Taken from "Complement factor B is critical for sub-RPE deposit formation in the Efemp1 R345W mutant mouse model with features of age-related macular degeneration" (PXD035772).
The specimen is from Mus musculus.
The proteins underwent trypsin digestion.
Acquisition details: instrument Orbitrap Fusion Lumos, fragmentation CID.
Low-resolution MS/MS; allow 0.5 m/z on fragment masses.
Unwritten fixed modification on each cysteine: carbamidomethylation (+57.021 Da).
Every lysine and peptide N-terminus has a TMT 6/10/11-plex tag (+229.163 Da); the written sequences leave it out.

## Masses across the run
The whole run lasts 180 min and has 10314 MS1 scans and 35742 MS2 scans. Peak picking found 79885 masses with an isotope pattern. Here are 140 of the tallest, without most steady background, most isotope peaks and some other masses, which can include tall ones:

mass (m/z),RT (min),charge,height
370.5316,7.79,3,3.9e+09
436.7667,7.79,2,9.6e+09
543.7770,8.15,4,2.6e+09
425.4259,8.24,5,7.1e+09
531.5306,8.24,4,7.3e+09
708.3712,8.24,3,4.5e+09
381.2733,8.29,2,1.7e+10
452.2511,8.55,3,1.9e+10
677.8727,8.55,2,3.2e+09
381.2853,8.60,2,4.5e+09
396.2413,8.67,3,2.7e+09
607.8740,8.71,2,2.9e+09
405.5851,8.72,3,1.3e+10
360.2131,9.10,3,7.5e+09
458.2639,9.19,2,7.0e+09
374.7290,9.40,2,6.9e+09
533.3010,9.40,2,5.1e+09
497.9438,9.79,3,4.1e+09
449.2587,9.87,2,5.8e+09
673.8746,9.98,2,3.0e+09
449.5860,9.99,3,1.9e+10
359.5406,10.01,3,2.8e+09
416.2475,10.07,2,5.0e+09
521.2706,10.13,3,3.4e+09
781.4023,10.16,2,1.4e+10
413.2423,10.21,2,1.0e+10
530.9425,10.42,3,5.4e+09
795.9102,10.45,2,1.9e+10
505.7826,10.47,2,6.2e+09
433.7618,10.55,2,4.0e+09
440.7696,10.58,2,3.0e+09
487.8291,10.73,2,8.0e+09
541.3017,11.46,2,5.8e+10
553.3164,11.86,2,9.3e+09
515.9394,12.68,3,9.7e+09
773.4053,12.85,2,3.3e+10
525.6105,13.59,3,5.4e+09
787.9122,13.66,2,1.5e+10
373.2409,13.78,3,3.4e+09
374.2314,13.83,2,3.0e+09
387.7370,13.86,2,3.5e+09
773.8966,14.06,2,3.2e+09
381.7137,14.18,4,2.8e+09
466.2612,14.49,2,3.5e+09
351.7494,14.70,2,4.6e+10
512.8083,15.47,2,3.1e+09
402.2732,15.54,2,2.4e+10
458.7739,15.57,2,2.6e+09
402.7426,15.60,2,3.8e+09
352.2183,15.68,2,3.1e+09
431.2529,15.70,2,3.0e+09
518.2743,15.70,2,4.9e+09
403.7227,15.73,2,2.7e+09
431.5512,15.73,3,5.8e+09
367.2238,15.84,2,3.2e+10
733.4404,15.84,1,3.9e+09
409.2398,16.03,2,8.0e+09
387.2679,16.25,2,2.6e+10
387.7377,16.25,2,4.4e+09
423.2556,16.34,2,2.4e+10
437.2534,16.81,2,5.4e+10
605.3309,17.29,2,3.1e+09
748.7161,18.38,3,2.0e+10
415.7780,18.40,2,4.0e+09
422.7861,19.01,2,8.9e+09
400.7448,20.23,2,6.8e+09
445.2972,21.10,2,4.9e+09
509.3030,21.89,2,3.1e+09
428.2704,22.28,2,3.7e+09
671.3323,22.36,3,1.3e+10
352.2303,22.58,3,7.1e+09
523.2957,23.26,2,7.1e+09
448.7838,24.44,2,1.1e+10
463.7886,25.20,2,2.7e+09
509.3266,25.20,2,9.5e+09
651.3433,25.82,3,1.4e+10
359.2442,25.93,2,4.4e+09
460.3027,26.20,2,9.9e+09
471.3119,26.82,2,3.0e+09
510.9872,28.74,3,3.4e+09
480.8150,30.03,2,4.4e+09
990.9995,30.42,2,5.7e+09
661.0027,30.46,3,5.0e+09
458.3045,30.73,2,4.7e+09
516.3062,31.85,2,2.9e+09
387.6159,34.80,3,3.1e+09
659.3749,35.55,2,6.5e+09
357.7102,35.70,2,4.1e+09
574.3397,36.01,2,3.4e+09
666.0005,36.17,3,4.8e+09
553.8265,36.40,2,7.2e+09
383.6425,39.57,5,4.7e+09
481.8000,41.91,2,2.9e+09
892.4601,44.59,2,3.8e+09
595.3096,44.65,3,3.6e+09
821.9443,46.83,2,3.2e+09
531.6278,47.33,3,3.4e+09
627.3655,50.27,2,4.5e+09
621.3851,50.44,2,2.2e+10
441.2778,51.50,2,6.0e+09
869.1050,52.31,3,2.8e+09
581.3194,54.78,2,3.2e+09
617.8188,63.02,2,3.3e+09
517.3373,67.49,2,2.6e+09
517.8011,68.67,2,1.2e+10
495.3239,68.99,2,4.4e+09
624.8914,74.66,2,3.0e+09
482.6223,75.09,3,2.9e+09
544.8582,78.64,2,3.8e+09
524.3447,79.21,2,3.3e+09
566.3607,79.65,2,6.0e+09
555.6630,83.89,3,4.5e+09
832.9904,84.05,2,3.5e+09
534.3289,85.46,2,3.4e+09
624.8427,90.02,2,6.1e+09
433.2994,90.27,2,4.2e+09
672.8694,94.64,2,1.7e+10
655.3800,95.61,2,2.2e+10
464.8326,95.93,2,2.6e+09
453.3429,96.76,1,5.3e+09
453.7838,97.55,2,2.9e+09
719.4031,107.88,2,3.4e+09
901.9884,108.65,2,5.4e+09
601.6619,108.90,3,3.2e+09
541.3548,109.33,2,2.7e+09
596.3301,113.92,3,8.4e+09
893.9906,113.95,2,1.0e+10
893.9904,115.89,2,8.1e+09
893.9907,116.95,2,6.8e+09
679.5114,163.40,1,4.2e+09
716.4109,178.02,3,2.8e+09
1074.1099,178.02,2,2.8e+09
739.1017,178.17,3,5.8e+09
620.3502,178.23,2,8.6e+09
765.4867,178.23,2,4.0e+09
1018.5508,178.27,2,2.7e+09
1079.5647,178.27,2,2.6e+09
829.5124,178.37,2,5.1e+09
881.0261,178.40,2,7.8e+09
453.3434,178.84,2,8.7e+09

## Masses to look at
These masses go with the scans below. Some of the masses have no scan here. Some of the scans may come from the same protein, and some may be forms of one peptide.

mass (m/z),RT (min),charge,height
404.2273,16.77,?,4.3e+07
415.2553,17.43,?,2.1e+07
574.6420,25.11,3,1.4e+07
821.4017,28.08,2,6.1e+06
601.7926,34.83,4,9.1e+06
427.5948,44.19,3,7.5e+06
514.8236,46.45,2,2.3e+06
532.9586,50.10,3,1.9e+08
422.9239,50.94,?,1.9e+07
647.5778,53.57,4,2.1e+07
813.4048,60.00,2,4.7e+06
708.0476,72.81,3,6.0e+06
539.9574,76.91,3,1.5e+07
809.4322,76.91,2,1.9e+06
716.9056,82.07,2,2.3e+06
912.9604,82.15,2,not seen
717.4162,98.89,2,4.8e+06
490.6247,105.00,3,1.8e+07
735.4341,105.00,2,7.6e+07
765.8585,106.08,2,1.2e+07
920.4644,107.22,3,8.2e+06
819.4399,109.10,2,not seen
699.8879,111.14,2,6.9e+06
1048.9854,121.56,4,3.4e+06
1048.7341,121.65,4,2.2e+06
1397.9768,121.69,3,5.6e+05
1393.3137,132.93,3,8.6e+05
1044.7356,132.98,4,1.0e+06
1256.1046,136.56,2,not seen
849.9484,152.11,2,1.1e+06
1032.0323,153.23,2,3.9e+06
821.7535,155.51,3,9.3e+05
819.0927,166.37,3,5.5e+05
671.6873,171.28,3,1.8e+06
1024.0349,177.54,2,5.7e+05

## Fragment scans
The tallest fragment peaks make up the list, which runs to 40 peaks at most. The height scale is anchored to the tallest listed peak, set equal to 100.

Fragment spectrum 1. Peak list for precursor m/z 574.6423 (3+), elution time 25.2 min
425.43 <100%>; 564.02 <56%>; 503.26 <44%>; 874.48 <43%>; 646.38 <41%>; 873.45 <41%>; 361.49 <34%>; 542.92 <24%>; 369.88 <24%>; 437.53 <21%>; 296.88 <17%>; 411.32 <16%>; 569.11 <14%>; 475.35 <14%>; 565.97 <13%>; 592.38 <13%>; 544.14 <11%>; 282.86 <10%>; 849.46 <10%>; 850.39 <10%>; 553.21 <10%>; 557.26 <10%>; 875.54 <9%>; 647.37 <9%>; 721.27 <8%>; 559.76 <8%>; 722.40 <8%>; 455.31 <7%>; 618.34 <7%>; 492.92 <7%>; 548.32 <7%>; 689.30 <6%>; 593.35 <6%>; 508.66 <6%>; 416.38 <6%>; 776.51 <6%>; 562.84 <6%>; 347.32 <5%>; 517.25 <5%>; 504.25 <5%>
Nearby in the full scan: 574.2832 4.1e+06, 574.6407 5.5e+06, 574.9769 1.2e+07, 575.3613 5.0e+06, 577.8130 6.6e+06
Matches:
#1 AGPHEQPSATTLQR [99%]
Source protein: Protein MTSS 2 (Mtss2, Q6P9S0)
Peak assignments:
- b6^2, 425.43
- y8, 873.45
- b5^2, 361.49
- y8^2, 437.53
- b4^2, 296.88
- y10^2, 565.97
- b4, 592.38
- b6, 849.46
- b9^2, 553.21
- b5, 721.27
- b3, 455.31
- y5, 618.34
- y6, 689.30
- b4 iso1, 593.35
- y3, 416.38
- y7, 776.51

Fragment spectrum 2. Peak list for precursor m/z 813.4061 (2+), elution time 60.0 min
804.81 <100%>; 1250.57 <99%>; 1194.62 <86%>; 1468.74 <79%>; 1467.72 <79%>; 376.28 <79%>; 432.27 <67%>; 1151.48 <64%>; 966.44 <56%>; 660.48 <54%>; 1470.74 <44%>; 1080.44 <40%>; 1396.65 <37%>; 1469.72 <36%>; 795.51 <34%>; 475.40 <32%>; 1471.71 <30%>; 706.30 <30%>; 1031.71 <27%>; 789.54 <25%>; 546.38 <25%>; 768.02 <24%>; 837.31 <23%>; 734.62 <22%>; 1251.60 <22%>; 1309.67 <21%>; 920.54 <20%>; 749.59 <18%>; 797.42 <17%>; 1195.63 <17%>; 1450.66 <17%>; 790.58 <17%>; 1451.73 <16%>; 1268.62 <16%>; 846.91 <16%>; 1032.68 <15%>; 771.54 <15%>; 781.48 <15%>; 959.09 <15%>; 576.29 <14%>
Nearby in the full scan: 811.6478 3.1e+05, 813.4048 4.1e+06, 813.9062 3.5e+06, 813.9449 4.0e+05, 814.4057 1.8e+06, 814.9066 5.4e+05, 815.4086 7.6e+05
Matches:
#1 SDCNMENAVK [99%]
Source protein: 4-trimethylaminobutyraldehyde dehydrogenase (Aldh9a1, Q9JLJ2)
Peak assignments:
- precursor-18^2, 804.81
- b9, 1250.57
- y8, 1194.62
- y1, 376.28
- b2, 432.27
- b8, 1151.48
- b6, 966.44
- y4, 660.48
- b7, 1080.44
- y2, 475.40
- b4, 706.30
- y5, 789.54
- y3, 546.38
- b5, 837.31
- b9 iso1, 1251.60
- y9, 1309.67
- y6, 920.54
- y8 iso1, 1195.63
- y5 iso1, 790.58
- y5-18, 771.54

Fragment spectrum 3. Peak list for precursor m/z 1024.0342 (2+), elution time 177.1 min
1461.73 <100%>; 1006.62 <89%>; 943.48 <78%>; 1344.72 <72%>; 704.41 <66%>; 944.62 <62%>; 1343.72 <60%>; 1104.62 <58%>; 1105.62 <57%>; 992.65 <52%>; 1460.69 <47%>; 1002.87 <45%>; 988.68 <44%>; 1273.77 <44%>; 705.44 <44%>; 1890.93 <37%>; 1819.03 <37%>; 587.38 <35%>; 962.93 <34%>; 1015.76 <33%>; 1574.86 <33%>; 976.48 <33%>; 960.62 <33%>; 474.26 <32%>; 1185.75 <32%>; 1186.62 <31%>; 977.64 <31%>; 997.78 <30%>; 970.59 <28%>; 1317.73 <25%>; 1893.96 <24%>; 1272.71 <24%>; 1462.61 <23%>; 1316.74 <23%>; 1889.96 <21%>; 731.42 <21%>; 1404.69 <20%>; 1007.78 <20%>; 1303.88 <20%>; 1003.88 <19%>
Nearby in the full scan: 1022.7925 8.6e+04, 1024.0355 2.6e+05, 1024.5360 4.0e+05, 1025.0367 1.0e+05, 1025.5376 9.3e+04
Matches:
#1 PFLGSMNQPAAPFSPTR [99%]
Source protein: Synaptopodin-2 (Synpo2, Q91YE8)
Peak assignments:
- y9, 943.48
- y6, 704.41
- b11, 1343.72
- b8, 1104.62
- y14, 1460.69
- b3, 587.38
- b7, 976.48
- b2, 474.26
- y11, 1185.75
- b10, 1272.71
- y12, 1316.74
- b5, 731.42

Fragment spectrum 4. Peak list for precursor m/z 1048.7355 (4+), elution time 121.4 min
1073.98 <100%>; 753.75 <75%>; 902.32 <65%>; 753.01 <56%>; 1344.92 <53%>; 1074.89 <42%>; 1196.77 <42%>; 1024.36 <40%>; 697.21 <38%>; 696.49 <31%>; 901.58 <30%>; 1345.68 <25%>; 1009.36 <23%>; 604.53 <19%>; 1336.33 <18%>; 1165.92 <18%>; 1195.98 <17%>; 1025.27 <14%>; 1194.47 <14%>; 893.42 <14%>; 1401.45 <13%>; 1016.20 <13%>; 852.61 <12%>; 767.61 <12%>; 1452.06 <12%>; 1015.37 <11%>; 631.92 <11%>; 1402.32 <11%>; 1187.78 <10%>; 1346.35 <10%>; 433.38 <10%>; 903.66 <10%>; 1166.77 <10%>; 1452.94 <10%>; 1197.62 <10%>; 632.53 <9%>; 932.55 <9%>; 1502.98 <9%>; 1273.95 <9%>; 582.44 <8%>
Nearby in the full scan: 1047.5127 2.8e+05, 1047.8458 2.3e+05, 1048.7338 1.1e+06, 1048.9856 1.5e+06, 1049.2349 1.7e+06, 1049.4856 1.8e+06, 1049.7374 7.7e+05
Matches:
#1 RCSETGGSVVELPTVSQEPSGPSDSETDCM(ox)YGNGK [90%]
Source protein: Plasminogen (Plg, P20918)
Peak assignments:
- b18^2, 1073.98
- b12^2, 753.01
- y23^2, 1344.92
- y17^2, 1024.36
- b11^2, 696.49
- b15^2, 901.58
- b17^2, 1009.36
- y4, 604.53
- b20^2, 1165.92
- y20^2, 1195.98
- b21^2, 1194.47
- y24^2, 1401.45
- y5, 767.61
- b26^2, 1452.06
- b10^2, 631.92
- y2, 433.38
- y14^2 or b6-17, 903.66
- b9^2, 582.44

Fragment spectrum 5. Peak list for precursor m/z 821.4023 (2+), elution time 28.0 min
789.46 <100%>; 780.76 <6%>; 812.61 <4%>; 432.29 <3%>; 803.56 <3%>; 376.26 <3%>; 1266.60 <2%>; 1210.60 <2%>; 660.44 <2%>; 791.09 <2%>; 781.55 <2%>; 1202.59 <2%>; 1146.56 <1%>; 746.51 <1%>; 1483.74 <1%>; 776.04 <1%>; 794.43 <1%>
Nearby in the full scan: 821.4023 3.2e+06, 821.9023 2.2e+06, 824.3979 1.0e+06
Compared with scan 2, the neutral mass is about 15.99 Da heavier. Recurring here: scan 2's b2, y1, y4 and y5. Shifted by that mass: scan 2's b9 to 1266.60, y8 to 1210.60.
Matches:
#1 SDCNM(ox)ENAVK [75%]
Source protein: 4-trimethylaminobutyraldehyde dehydrogenase (Aldh9a1, Q9JLJ2), if the peptide is right
Peak assignments:
- y5, 789.46
- precursor-18^2, 812.61
- b2, 432.29
- y1, 376.26
- b9, 1266.60
- y8, 1210.60
- y4, 660.44

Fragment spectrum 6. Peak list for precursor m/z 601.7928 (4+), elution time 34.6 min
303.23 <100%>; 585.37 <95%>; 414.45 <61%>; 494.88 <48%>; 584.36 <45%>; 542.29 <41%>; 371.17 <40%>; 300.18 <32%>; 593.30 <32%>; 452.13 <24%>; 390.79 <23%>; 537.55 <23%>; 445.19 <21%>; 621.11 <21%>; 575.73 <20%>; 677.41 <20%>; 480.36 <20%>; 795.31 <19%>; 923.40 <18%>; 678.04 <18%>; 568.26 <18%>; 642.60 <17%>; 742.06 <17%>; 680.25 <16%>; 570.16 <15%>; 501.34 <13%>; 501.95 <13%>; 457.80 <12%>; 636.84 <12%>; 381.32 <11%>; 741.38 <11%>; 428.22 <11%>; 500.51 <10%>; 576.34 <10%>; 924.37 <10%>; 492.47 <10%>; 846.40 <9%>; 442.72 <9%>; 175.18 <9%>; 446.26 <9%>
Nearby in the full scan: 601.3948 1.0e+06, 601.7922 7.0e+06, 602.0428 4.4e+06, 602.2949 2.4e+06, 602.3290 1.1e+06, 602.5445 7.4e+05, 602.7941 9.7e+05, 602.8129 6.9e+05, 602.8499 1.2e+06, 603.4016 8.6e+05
Matches:
#1 IHPEASHPAAIQQDSCEER [99%]
Source protein: Protein Niban 1 (Niban1, Q3UW53)
Peak assignments:
- b9^2, 585.37
- b10^3, 414.45
- b12^3, 494.88
- y4, 593.30
- b9^3, 390.79
- b10^2, 621.11
- b11^2, 677.41
- b2, 480.36
- y6, 795.31
- y7, 923.40
- y17^3, 642.60
- y5, 680.25
- b7^2, 501.34
- b12^2, 741.38
- y7 iso1, 924.37
- b6-18, 846.40
- y1, 175.18

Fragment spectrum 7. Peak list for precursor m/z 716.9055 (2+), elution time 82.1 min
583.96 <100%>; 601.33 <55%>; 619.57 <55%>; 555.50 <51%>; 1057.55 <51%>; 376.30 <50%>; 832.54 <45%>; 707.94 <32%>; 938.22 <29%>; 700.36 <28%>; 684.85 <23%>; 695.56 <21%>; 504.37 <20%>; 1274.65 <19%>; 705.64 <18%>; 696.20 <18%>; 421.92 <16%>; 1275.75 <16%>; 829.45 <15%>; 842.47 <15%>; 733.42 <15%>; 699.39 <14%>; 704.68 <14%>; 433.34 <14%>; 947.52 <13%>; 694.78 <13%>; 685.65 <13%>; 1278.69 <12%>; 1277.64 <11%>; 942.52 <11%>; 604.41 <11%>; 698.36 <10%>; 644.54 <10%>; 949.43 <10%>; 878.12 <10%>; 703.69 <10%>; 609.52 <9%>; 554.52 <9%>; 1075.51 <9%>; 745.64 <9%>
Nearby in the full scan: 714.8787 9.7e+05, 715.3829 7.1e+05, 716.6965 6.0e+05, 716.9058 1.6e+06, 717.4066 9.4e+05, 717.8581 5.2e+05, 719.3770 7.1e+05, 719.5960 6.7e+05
Matches:
#1 ANADVELDK [99%]
Source protein: Ubiquitin carboxyl-terminal hydrolase 33 (Usp33, Q8R5K2)
Peak assignments:
- b4, 601.33
- b8, 1057.55
- y1, 376.30
- y5, 832.54
- precursor-18^2, 707.94
- b5, 700.36
- b6, 829.45
- y4, 733.42
- y6, 947.52
- b7, 942.52
- y3, 604.41

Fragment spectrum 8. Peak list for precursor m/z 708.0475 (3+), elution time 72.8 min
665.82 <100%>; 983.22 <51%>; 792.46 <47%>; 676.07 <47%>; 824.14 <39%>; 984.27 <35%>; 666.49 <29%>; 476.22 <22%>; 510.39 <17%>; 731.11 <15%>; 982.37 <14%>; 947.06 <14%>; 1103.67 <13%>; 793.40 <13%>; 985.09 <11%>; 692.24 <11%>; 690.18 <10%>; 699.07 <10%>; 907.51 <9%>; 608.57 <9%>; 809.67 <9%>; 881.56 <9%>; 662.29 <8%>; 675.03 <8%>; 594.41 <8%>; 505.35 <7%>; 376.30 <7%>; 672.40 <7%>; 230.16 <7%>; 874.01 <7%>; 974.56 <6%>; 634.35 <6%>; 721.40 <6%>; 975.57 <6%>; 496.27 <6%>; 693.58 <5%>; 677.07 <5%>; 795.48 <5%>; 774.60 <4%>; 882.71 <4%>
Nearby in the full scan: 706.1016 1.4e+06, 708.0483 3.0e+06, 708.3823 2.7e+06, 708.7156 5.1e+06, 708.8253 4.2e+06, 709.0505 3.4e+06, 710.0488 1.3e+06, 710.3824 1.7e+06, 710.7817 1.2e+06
Matches:
#1 MDGEKPVDASEEK [99%]
Source protein: Threonine--tRNA ligase 1, cytoplasmic (Tars1, Q9D0R2)
Peak assignments:
- b8^2, 665.82
- y5, 792.46
- y11^2, 824.14
- b2, 476.22
- b5^2, 510.39
- y9^2, 731.11
- y8, 1103.67
- y5 iso1, 793.40
- y6, 907.51
- b7^2, 608.57
- b11^2, 809.67
- y12^2, 881.56
- b4, 662.29
- y2, 505.35
- y1, 376.30
- b12^2, 874.01
- y3, 634.35
- y4, 721.40
- y10^2, 795.48

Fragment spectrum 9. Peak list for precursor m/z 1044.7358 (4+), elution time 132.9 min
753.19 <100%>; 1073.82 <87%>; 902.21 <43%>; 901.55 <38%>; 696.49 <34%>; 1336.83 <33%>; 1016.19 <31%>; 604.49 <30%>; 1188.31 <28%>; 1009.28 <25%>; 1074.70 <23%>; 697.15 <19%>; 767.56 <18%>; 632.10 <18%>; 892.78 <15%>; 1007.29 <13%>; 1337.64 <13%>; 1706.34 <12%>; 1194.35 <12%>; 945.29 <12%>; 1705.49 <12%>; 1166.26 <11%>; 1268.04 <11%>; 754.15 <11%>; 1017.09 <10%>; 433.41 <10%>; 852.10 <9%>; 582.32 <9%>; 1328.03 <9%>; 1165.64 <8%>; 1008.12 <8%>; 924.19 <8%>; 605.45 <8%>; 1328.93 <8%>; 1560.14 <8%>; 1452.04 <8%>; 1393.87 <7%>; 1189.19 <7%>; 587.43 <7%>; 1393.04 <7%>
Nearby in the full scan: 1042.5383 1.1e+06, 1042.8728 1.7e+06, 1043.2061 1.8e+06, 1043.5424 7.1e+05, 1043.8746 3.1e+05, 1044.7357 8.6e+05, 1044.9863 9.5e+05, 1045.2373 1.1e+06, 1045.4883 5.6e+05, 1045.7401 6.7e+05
Compared with scan 4, this peptide measures about 16.00 Da lighter. Recurring here: that scan's b17^2, b18^2, b20^2, b21^2, b26^2, y2, y4 and y5. Shifted by that mass, divided by the ion's charge: that scan's y17^2 to 1016.19, y20^2 to 1188.31, y23^2 to 1336.83, y24^2 to 1393.04.
Matches:
#1 RCSETGGSVVELPTVSQEPSGPSDSETDCMYGNGK [99%]
Source protein: Plasminogen (Plg, P20918)
Peak assignments:
- b12^2, 753.19
- b18^2, 1073.82
- b15^2, 901.55
- b11^2, 696.49
- y23^2, 1336.83
- y17^2, 1016.19
- y4, 604.49
- y20^2, 1188.31
- b17^2, 1009.28
- y5, 767.56
- b10^2, 632.10
- y17-18^2 or y17-17^2, 1007.29
- b21^2, 1194.35
- b16^2, 945.29
- b30^2, 1705.49
- y2, 433.41
- b14^2, 852.10
- b9^2, 582.32
- y23-17^2 or y23-18^2, 1328.03
- b20^2, 1165.64
- y15^2, 924.19
- b28^2, 1560.14
- b26^2, 1452.04
- y24^2, 1393.04

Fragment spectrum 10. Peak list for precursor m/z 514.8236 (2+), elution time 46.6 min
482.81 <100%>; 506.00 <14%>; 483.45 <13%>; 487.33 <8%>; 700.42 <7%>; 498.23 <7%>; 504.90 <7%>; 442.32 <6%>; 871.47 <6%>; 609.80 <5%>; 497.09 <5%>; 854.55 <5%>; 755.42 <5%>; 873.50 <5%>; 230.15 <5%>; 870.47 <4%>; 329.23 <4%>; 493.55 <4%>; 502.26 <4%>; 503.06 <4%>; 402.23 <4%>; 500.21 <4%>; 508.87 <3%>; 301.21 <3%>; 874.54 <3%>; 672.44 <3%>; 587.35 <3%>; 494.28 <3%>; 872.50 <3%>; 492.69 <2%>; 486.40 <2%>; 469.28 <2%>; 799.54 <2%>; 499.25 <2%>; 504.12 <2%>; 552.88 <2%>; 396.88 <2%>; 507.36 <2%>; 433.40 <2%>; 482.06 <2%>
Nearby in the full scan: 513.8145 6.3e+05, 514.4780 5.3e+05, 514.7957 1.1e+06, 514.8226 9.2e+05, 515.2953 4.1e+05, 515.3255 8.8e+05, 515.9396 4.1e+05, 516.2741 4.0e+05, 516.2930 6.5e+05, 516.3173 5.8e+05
Matches:
#1 VLANQVR [98%]
Source protein: U6 snRNA phosphodiesterase 1 (Usb1, Q91W78)
Peak assignments:
- precursor-18^2, 506.00
- y6, 700.42
- y4-18, 498.23
- b2, 442.32
- b6, 854.55
- b5, 755.42
- b1, 329.23
- y3, 402.23
- a1, 301.21
- y5, 587.35

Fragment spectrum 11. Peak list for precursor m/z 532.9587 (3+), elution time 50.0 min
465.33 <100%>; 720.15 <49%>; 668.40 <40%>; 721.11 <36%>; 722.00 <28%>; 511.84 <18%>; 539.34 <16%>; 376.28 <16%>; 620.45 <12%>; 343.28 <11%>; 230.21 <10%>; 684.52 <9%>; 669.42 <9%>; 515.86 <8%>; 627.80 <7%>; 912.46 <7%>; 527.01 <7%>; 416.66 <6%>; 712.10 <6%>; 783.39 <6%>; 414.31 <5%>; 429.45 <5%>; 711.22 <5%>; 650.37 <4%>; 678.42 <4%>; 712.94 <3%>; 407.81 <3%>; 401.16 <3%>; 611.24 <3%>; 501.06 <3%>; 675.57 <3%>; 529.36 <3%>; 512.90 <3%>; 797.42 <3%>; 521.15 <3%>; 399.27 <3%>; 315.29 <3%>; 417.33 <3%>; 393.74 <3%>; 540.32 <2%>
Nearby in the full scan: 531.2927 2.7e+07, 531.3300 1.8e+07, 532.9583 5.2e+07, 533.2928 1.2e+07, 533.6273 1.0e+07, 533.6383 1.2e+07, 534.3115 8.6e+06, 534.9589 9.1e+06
Matches:
#1 IADREDEYK [99%]
Source protein: Splicing factor 3B subunit 1 (Sf3b1, Q99NB9)
Peak assignments:
- b6^2, 465.33
- y3, 668.40
- y2, 539.34
- y1, 376.28
- b1, 343.28
- y3 iso1, 669.42
- y8^2, 627.80
- y5, 912.46
- y4, 783.39
- b2, 414.31
- y3-18, 650.37
- b5^2, 407.81
- b8^2, 611.24
- b3, 529.36
- b5-17, 797.42
- a1, 315.29
- y2 iso1, 540.32

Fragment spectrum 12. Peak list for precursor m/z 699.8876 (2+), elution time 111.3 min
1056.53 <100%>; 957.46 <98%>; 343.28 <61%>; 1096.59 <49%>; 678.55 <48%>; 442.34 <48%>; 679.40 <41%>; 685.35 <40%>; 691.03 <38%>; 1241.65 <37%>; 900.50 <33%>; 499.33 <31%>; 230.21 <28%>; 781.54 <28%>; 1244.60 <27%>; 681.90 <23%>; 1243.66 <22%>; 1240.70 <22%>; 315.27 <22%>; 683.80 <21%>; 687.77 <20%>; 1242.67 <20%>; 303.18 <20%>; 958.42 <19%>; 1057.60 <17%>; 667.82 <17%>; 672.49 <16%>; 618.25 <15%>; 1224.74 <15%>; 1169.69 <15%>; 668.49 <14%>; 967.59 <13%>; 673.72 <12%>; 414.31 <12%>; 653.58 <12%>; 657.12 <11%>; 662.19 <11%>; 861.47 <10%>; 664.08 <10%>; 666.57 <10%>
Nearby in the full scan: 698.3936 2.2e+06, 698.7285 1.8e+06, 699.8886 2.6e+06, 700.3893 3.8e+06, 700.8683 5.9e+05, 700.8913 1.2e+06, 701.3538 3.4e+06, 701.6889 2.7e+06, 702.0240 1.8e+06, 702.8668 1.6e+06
Matches:
#1 LVGPGQWEGAR [99%]
Source protein: Dimethylaniline monooxygenase [N-oxide-forming] 2 (Fmo2, Q8K2I3)
Peak assignments:
- y10, 1056.53
- y9, 957.46
- b1, 343.28
- b8, 1096.59
- b2, 442.34
- precursor-18^2, 691.03
- y8, 900.50
- b3, 499.33
- b6, 781.54
- a1, 315.27
- y3, 303.18
- y9 iso1, 958.42
- y10 iso1, 1057.60
- y5, 618.25
- b10, 1224.74
- b7, 967.59
- a2, 414.31

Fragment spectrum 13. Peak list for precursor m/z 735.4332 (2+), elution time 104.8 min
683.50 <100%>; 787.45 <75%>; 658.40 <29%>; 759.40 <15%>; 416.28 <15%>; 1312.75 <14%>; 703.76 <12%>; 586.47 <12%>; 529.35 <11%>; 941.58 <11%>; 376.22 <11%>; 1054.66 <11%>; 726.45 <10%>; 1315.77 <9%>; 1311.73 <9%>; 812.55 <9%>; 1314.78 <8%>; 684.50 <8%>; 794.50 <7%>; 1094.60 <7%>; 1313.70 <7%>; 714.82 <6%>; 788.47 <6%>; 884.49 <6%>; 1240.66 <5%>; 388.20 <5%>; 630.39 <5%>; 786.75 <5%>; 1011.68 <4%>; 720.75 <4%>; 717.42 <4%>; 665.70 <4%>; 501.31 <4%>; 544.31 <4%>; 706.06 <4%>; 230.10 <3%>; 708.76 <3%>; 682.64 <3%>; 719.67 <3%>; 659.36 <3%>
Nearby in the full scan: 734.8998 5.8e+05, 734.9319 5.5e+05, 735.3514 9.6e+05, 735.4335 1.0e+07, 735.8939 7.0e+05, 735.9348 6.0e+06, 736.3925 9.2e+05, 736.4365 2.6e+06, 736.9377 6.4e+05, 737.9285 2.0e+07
Matches:
#1 GEIEEPPLK [99%]
Source protein: Triadin (Trdn, E9Q9K5)
Peak assignments:
- y4, 683.50
- b5, 787.45
- b4, 658.40
- a5, 759.40
- b2, 416.28
- y3, 586.47
- b3, 529.35
- y6, 941.58
- y1, 376.22
- y7, 1054.66
- precursor-18^2, 726.45
- y5, 812.55
- y4 iso1, 684.50
- y5-18, 794.50
- b8, 1094.60
- b5 iso1, 788.47
- b6, 884.49
- a2, 388.20
- a4, 630.39
- a3, 501.31
- b4 iso1, 659.36

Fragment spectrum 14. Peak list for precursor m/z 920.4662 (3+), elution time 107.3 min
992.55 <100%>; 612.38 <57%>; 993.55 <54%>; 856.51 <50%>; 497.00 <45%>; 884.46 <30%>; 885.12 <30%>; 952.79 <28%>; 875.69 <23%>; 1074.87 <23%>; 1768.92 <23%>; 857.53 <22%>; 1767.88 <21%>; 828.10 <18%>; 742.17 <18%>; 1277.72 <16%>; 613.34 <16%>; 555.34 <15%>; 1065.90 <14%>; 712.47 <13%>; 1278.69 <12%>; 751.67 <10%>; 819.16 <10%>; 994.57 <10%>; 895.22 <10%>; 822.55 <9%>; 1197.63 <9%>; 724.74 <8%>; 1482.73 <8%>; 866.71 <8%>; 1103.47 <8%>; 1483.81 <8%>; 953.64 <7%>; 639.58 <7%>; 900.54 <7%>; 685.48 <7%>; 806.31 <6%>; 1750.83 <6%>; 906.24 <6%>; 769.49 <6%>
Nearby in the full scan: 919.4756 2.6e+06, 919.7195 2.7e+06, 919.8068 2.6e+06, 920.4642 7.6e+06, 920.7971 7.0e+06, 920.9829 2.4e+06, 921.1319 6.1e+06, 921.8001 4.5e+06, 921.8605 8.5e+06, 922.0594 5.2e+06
Matches: unassigned

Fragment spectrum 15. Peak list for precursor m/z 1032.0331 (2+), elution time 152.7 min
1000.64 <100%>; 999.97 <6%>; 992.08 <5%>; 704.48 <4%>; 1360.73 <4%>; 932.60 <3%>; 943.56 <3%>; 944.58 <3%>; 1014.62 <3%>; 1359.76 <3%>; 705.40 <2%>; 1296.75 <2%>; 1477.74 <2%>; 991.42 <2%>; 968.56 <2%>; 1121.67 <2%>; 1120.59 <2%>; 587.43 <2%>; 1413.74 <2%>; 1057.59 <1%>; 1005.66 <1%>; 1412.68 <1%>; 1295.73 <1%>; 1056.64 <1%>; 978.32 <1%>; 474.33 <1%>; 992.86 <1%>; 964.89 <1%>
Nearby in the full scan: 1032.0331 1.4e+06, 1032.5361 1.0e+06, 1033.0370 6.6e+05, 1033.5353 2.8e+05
Compared with scan 3, this peptide measures about 16.00 Da heavier. Recurring here: that scan's b2, b3, y6 and y9. Moved by the same mass: that scan's b8 to 1120.59, b11 to 1359.76.
Matches:
#1 PFLGSM(ox)NQPAAPFSPTR [90%]
Source protein: Synaptopodin-2 (Synpo2, Q91YE8)
Peak assignments:
- y6, 704.48
- y9, 943.56
- b11, 1359.76
- y6 iso1, 705.40
- b8, 1120.59
- b3, 587.43
- b2, 474.33

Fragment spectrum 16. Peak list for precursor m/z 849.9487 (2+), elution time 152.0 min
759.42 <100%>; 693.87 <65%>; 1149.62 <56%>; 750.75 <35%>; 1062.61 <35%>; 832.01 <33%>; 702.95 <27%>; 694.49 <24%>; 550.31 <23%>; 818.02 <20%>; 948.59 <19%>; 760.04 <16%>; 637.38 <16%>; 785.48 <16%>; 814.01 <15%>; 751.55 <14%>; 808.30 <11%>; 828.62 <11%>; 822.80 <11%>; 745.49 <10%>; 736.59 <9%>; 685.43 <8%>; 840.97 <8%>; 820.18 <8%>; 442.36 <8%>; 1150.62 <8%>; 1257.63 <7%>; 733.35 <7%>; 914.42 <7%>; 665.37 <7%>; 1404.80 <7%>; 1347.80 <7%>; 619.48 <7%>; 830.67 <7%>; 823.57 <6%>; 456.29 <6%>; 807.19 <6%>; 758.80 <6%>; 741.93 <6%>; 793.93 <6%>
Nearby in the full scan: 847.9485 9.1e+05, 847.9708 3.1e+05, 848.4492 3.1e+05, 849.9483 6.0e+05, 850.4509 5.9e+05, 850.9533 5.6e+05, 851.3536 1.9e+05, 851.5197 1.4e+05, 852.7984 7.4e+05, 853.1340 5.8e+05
Matches:
#1 VITNQYNSPTGLY [99%]
Source protein: PDZ and LIM domain protein 1 (Pdlim1, O70400)
Peak assignments:
- b8, 1149.62
- b7, 1062.61
- y5, 550.31
- b6, 948.59
- y6, 637.38
- b5, 785.48
- precursor-18^2, 840.97
- b2, 442.36
- b8 iso1, 1150.62
- y11, 1257.63
- y7-18, 733.35
- y8, 914.42
- b11, 1404.80
- b10, 1347.80
- y6-18, 619.48

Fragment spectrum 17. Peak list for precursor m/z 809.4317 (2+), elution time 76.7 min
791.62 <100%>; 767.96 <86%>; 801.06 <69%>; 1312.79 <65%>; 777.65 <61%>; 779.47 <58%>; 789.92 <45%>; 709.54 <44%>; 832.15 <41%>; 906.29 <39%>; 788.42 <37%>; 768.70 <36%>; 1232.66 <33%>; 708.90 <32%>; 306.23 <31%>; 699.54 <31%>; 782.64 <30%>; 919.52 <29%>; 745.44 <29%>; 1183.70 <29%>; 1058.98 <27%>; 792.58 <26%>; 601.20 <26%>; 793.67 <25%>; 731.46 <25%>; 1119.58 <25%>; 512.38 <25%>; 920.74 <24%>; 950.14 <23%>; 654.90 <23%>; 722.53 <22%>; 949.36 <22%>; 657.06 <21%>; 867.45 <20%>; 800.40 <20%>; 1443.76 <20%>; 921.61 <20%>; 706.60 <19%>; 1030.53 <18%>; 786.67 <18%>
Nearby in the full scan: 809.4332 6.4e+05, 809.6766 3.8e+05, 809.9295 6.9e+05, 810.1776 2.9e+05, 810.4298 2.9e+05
Matches:
#1 RALEQQVEEMR [99%]
Source protein: Myosin-10 (Myh10, Q61879)
Peak assignments:
- y6, 791.62
- b9, 1312.79
- y10, 1232.66
- y2, 306.23
- b4, 699.54
- y7, 919.52
- b8, 1183.70
- y6 iso1, 792.58
- b10^2, 722.53
- b9^2, 657.06
- precursor-18^2, 800.40
- b10, 1443.76
- y8-18, 1030.53

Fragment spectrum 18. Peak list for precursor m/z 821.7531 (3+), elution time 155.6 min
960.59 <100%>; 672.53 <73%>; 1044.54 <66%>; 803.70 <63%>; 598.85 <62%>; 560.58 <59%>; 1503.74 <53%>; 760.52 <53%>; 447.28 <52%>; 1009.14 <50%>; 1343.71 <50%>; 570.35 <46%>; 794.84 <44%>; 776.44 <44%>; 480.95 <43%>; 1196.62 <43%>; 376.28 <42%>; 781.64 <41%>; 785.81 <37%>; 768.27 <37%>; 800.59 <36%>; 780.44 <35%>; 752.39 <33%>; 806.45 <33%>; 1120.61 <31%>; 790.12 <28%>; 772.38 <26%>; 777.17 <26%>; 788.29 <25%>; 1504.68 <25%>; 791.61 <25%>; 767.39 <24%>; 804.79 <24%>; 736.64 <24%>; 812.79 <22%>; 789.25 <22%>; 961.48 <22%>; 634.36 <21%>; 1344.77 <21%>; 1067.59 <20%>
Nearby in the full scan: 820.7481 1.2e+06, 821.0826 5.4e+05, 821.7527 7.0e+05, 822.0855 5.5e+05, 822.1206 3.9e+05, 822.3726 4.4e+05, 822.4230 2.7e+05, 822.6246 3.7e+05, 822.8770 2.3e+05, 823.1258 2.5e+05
Matches:
#1 GDPAPITDAEFCPSSEIAK [99%]
Source protein: Pleckstrin homology domain-containing family G member 3 (Plekhg3, Q4VAC9)
Peak assignments:
- y7, 960.59
- b11^2, 672.53
- b18^2, 1044.54
- b10^2, 598.85
- b12, 1503.74
- y2, 447.28
- b17^2, 1009.14
- b11, 1343.71
- b4, 570.35
- y5, 776.44
- y7^2, 480.95
- b10, 1196.62
- y1, 376.28
- b6, 780.44
- b12^2, 752.39
- y8, 1120.61
- b12 iso1, 1504.68
- y12^2 or b13-18^2, 791.61
- y7 iso1, 961.48
- y9^2, 634.36
- b11 iso1, 1344.77
- b9, 1067.59

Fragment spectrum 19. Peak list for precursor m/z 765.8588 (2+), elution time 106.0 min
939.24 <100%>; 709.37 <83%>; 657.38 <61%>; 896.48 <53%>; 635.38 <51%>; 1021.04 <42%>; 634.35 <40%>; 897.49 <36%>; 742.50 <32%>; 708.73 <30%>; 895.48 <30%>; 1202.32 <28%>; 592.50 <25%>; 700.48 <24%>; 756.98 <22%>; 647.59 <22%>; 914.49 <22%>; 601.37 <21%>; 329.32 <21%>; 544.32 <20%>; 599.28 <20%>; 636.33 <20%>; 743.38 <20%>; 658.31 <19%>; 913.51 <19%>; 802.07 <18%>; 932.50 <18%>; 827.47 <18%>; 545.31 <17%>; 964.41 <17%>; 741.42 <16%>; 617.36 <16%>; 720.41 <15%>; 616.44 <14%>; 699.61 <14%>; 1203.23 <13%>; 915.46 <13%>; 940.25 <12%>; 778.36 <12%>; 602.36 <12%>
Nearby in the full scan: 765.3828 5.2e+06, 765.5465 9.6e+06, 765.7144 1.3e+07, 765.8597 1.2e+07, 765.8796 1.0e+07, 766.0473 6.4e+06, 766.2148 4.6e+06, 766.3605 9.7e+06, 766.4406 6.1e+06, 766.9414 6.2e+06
Matches:
#1 FDVEPDTYCR [25%]
Source protein: Procollagen C-endopeptidase enhancer 1 (Pcolce, Q61398), if the peptide is right
Peak assignments:
- precursor-18^2, 756.98
- b6-18, 914.49
- y4, 599.28
- b6, 932.50
- b4, 720.41
- b6-18 iso1, 915.46

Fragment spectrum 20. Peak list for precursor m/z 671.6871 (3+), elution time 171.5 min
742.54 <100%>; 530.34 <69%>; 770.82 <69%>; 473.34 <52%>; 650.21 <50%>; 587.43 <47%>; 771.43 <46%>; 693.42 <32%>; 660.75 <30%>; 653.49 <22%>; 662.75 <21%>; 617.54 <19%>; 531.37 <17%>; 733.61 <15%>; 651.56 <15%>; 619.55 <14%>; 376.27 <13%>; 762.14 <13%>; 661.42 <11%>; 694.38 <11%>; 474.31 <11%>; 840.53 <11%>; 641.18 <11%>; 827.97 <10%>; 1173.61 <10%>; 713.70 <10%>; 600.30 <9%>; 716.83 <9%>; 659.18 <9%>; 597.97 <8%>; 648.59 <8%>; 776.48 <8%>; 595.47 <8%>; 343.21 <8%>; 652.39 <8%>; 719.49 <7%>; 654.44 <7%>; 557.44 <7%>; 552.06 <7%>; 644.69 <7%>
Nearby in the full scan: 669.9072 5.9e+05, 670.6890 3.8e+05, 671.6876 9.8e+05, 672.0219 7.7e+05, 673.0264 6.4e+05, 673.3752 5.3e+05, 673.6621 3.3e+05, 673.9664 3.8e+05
Matches:
#1 W(kyn)ELNPGDGAFYGPK [85%]
Source protein: Threonine--tRNA ligase 1, cytoplasmic (Tars1, Q9D0R2)
Peak assignments:
- b11^2, 742.54
- y3, 530.34
- b12^2, 770.82
- y2, 473.34
- b9^2, 587.43
- y4, 693.42
- b10^2, 660.75
- y3 iso1, 531.37
- y10^2, 619.55
- y1, 376.27
- b12-18^2, 762.14
- y4 iso1, 694.38
- y2 iso1, 474.31
- y5, 840.53
- b9, 1173.61
- b4, 776.48
- b8^2, 552.06

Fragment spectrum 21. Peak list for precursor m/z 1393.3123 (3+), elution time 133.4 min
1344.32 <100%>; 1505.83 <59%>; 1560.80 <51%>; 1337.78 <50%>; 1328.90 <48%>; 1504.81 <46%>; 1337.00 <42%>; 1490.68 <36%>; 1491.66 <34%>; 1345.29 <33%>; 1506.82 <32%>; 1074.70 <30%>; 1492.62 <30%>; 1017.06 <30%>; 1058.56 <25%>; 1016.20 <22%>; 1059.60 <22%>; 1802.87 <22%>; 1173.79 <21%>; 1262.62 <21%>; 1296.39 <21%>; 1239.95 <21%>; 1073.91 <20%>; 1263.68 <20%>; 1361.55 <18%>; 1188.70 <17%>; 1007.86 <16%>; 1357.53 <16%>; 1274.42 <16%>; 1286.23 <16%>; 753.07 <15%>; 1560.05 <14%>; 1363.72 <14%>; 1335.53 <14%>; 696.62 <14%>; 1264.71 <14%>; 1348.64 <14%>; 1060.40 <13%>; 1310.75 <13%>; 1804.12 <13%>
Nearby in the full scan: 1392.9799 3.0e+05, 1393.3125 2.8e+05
Matches:
#1 RCSETGGSVVELPTVSQEPSGPSDSETDCMYGNGK with an M+2 precursor [75%]
#2 RCSETGGSVVELPTVSQ(deam)EPSGPSDSETDCMYGNGK with an M+1 precursor [15%]
Either deamidation, or the instrument picked a heavier isotope.
Source protein: Plasminogen (Plg, P20918)
Peak assignments (best match):
- b12, 1504.81
- y23^2, 1337.00
- y11, 1490.68
- y11 iso1, 1491.66
- y7, 1058.56
- y17^2, 1016.20
- b10, 1262.62
- b18^2, 1073.91
- b10 iso1, 1263.68
- b23^2, 1286.23
- b12^2, 753.07
- b28^2, 1560.05
- a11, 1363.72
- b11^2, 696.62

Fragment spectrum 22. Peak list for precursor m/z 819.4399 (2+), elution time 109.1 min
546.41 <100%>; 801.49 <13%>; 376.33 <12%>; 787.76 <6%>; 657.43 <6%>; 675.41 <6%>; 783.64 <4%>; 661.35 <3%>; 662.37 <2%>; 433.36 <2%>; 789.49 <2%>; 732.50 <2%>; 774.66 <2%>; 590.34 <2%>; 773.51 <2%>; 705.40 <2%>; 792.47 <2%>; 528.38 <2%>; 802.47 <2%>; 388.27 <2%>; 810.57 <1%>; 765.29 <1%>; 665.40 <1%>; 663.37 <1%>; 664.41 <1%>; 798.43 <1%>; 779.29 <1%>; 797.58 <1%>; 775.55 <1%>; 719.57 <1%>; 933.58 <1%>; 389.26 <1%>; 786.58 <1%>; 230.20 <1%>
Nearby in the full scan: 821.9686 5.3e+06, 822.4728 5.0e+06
Matches:
#1 VCTDCGINLK [65%]
#2 WSSTTAPACAK [10%]
The fragments do not clearly separate these candidates.
Source protein: PDZ and LIM domain protein 1 (Pdlim1, O70400), if the peptide is right
Peak assignments (best match):
- y1, 376.33

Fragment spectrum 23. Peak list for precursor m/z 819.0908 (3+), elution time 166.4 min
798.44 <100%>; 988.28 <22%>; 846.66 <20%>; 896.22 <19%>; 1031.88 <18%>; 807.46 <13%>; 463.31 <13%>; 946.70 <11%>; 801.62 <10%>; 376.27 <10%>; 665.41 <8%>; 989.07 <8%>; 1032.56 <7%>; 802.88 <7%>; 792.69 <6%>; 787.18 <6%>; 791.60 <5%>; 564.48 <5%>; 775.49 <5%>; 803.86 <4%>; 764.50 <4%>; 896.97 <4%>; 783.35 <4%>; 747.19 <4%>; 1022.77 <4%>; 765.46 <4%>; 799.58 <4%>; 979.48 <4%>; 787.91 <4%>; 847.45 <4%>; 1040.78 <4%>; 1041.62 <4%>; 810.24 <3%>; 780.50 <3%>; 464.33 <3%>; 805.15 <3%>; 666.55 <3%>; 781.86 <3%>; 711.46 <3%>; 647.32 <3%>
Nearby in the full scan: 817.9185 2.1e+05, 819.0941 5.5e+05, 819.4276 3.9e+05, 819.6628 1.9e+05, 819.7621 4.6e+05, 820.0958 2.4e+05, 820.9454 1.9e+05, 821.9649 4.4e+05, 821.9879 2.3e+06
Matches:
#1 W(kyn)EAVDESELEAQAVTTSK [35%]
Source protein: U2 snRNP-associated SURP motif-containing protein (U2surp, Q6NV83), if the peptide is right
Peak assignments:
- b16-18^2, 988.28
- b13^2, 846.66
- b14^2, 896.22
- y2, 463.31
- b15^2, 946.70
- y1, 376.27
- y4, 665.41
- y3, 564.48
- y5, 764.50
- y2 iso1, 464.33
- y4 iso1, 666.55
- b10^2, 711.46

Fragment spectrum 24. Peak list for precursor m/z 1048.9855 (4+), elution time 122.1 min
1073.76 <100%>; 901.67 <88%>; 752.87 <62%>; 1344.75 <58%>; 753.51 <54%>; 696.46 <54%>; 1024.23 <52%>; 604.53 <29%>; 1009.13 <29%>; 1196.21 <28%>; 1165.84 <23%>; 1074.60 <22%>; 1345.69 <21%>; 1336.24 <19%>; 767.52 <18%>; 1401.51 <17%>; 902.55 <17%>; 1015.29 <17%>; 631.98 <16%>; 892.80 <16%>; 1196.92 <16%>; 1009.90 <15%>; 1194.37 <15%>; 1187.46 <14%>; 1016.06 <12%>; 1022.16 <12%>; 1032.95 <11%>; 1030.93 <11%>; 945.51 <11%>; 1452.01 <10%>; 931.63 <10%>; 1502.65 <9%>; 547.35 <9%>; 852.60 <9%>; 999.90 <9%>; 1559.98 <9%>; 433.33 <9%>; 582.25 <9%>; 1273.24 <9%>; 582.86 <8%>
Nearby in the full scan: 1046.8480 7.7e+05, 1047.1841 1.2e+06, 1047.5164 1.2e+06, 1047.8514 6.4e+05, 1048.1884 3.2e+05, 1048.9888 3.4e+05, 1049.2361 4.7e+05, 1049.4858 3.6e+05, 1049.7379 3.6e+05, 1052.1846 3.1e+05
Matches:
#1 RCSETGGSVVELPTVSQEPSGPSDSETDCM(ox)YGNGK with an M+1 precursor [95%]
Source protein: Plasminogen (Plg, P20918)
Peak assignments:
- b18^2, 1073.76
- b15^2, 901.67
- b12^2, 752.87
- y23^2, 1344.75
- b11^2, 696.46
- y17^2, 1024.23
- y4, 604.53
- b17^2, 1009.13
- y20^2, 1196.21
- b20^2, 1165.84
- y5, 767.52
- y24^2, 1401.51
- b10^2, 631.98
- b21^2, 1194.37
- b26^2, 1452.01
- b27^2, 1502.65
- y3, 547.35
- b28^2, 1559.98
- y2, 433.33
- b9^2, 582.25

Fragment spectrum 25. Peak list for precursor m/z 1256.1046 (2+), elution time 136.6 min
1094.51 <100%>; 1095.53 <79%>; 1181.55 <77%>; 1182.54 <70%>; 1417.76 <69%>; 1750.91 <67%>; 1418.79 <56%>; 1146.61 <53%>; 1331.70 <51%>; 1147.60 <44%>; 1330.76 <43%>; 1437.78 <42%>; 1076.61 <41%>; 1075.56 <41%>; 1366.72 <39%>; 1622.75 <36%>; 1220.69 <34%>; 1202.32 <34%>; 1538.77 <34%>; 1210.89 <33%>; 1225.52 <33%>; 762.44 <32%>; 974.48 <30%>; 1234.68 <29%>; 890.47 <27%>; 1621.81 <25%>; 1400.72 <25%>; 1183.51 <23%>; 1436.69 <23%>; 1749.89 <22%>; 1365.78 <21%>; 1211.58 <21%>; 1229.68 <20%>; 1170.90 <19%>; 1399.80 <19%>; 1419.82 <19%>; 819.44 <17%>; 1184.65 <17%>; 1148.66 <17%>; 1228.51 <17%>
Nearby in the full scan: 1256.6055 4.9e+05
Matches:
#1 TSAGSEGAGQALASPGSCLEEFR [90%]
Source protein: Collagen alpha-3(IV) chain (Col4a3, Q9QZS0)
Peak assignments:
- y9, 1094.51
- y9 iso1, 1095.53
- y10, 1181.55
- y10 iso1, 1182.54
- b14, 1417.76
- b14 iso1, 1418.79
- b11, 1146.61
- b11 iso1, 1147.60
- b13, 1330.76
- b10, 1075.56
- b6, 762.44
- y11-18, 1234.68
- b8, 890.47
- y15, 1621.81
- b14-17, 1400.72
- y13, 1436.69
- y17, 1749.89
- y12, 1365.78
- b14-18, 1399.80
- b7, 819.44

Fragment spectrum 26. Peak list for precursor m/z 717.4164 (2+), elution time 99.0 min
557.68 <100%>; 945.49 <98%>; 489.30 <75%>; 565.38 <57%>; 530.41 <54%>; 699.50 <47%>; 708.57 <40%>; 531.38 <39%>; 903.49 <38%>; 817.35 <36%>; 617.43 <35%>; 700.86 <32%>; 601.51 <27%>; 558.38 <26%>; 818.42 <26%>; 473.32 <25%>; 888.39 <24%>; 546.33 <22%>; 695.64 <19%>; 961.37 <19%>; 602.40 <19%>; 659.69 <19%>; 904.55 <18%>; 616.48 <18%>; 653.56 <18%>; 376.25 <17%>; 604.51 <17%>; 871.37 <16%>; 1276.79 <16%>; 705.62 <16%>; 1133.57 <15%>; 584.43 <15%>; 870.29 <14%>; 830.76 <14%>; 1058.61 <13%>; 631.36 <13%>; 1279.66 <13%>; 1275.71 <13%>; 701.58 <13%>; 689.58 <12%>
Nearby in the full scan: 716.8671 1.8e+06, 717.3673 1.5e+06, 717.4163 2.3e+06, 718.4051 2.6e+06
Matches:
#1 ATEGIEDIK [99%]
Source protein: Zinc finger MYM-type protein 4 (Zmym4, A2A791)
Peak assignments:
- b7, 945.49
- y2, 489.30
- precursor-18^2, 708.57
- y6, 903.49
- y6 iso1, 904.55
- y1, 376.25
- y3, 604.51
- y8, 1133.57
- b8, 1058.61
- b5, 701.58

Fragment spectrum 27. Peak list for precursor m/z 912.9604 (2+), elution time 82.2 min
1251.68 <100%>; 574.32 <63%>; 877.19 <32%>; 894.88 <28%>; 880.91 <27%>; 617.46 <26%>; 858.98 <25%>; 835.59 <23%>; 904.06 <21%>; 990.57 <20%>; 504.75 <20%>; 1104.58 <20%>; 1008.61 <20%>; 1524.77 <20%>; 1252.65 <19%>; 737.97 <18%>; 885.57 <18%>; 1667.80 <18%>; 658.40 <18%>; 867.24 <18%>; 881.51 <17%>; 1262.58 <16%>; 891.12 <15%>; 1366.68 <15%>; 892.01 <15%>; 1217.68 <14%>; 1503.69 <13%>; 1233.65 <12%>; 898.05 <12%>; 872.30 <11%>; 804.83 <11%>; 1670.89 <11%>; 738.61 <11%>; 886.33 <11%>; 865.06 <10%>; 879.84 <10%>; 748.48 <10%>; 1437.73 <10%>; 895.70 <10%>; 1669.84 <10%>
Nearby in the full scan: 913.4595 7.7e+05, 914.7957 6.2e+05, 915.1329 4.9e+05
Matches:
#1 ASADSSLENLSTASSR [99%]
Source protein: RAS protein activator like 2 (Rasal2, E9PW37)
Peak assignments:
- y12, 1251.68
- b4, 574.32
- y12-18^2, 617.46
- y8, 835.59
- precursor-18^2, 904.06
- b8, 990.57
- b9, 1104.58
- y15, 1524.77
- y12 iso1, 1252.65
- y13, 1366.68
- b10, 1217.68
- y12-18, 1233.65
- b6, 748.48
- y14, 1437.73

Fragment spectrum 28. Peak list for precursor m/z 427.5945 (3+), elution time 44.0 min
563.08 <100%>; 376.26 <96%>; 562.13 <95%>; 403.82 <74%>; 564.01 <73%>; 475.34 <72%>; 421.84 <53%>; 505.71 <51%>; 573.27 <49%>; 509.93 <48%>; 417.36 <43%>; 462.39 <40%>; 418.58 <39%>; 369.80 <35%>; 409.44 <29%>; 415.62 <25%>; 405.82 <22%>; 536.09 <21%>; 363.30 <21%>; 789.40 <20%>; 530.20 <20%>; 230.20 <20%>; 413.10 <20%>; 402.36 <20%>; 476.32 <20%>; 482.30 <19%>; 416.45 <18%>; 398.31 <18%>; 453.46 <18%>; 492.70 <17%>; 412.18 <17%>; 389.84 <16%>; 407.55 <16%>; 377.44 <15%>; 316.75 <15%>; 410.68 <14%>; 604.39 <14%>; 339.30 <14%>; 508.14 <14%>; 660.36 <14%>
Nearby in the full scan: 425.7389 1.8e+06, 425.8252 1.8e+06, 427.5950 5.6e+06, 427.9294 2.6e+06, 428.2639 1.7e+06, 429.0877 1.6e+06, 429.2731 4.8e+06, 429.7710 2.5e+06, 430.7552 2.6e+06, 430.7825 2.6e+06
Matches:
#1 RGFSEVK [85%]
Source protein: Threonine--tRNA ligase, mitochondrial (Tars2, Q3UQ84)
Peak assignments:
- y1, 376.26
- b5^2, 403.82
- y2, 475.34
- precursor-18^3, 421.84
- y2 iso1, 476.32
- b6^2, 453.46
- y1 iso1, 377.44
- y3, 604.39
- b4^2, 339.30

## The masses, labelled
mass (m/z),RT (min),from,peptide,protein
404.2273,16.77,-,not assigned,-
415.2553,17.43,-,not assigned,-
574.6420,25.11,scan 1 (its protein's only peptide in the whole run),AGPHEQPSATTLQR,Mtss2 (rests on one peptide)
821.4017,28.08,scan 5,SDCNM(ox)ENAVK (uncertain),"Aldh9a1, if the peptide is right"
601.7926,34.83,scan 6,IHPEASHPAAIQQDSCEER,Niban1
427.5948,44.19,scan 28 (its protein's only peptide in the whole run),RGFSEVK,Tars2 (rests on one peptide)
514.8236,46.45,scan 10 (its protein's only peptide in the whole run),VLANQVR,Usb1 (rests on one peptide)
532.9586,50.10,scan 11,IADREDEYK,Sf3b1
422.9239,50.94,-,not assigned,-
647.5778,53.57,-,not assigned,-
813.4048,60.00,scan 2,SDCNMENAVK,Aldh9a1
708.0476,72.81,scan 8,MDGEKPVDASEEK,Tars1
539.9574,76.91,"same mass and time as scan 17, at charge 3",RALEQQVEEMR,Myh10
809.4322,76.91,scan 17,RALEQQVEEMR,Myh10
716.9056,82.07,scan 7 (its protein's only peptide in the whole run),ANADVELDK,Usp33 (rests on one peptide)
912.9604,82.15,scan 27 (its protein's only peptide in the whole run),ASADSSLENLSTASSR,Rasal2 (rests on one peptide)
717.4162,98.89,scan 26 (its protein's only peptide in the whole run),ATEGIEDIK,Zmym4 (rests on one peptide)
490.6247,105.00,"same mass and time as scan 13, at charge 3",GEIEEPPLK,Trdn
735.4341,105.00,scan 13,GEIEEPPLK,Trdn
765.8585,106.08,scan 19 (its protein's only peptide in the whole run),FDVEPDTYCR (only a guess),"Pcolce, if the peptide is right (rests on one peptide)"
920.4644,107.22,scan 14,not assigned,-
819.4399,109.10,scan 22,VCTDCGINLK (uncertain),"Pdlim1, if the peptide is right"
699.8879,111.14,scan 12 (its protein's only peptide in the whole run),LVGPGQWEGAR,Fmo2 (rests on one peptide)
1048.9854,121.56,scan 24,RCSETGGSVVELPTVSQEPSGPSDSETDCM(ox)YGNGK with an M+1 precursor,Plg
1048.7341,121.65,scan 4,RCSETGGSVVELPTVSQEPSGPSDSETDCM(ox)YGNGK,Plg
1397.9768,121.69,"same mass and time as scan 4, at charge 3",RCSETGGSVVELPTVSQEPSGPSDSETDCM(ox)YGNGK,Plg
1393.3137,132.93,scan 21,RCSETGGSVVELPTVSQEPSGPSDSETDCMYGNGK with an M+2 precursor (uncertain),Plg
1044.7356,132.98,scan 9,RCSETGGSVVELPTVSQEPSGPSDSETDCMYGNGK,Plg
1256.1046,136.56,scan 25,TSAGSEGAGQALASPGSCLEEFR,Col4a3
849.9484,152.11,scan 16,VITNQYNSPTGLY,Pdlim1
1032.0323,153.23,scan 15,PFLGSM(ox)NQPAAPFSPTR,Synpo2
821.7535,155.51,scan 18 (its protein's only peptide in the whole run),GDPAPITDAEFCPSSEIAK,Plekhg3 (rests on one peptide)
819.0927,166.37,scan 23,W(kyn)EAVDESELEAQAVTTSK (only a guess),"U2surp, if the peptide is right"
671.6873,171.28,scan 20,W(kyn)ELNPGDGAFYGPK,Tars1
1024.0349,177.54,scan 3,PFLGSMNQPAAPFSPTR,Synpo2

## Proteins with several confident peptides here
- Scans 8 and 20: 2 peptides of Threonine--tRNA ligase 1, cytoplasmic (Tars1, Q9D0R2). These scans cover residues 13-25 and 529-542 of its 722 residues.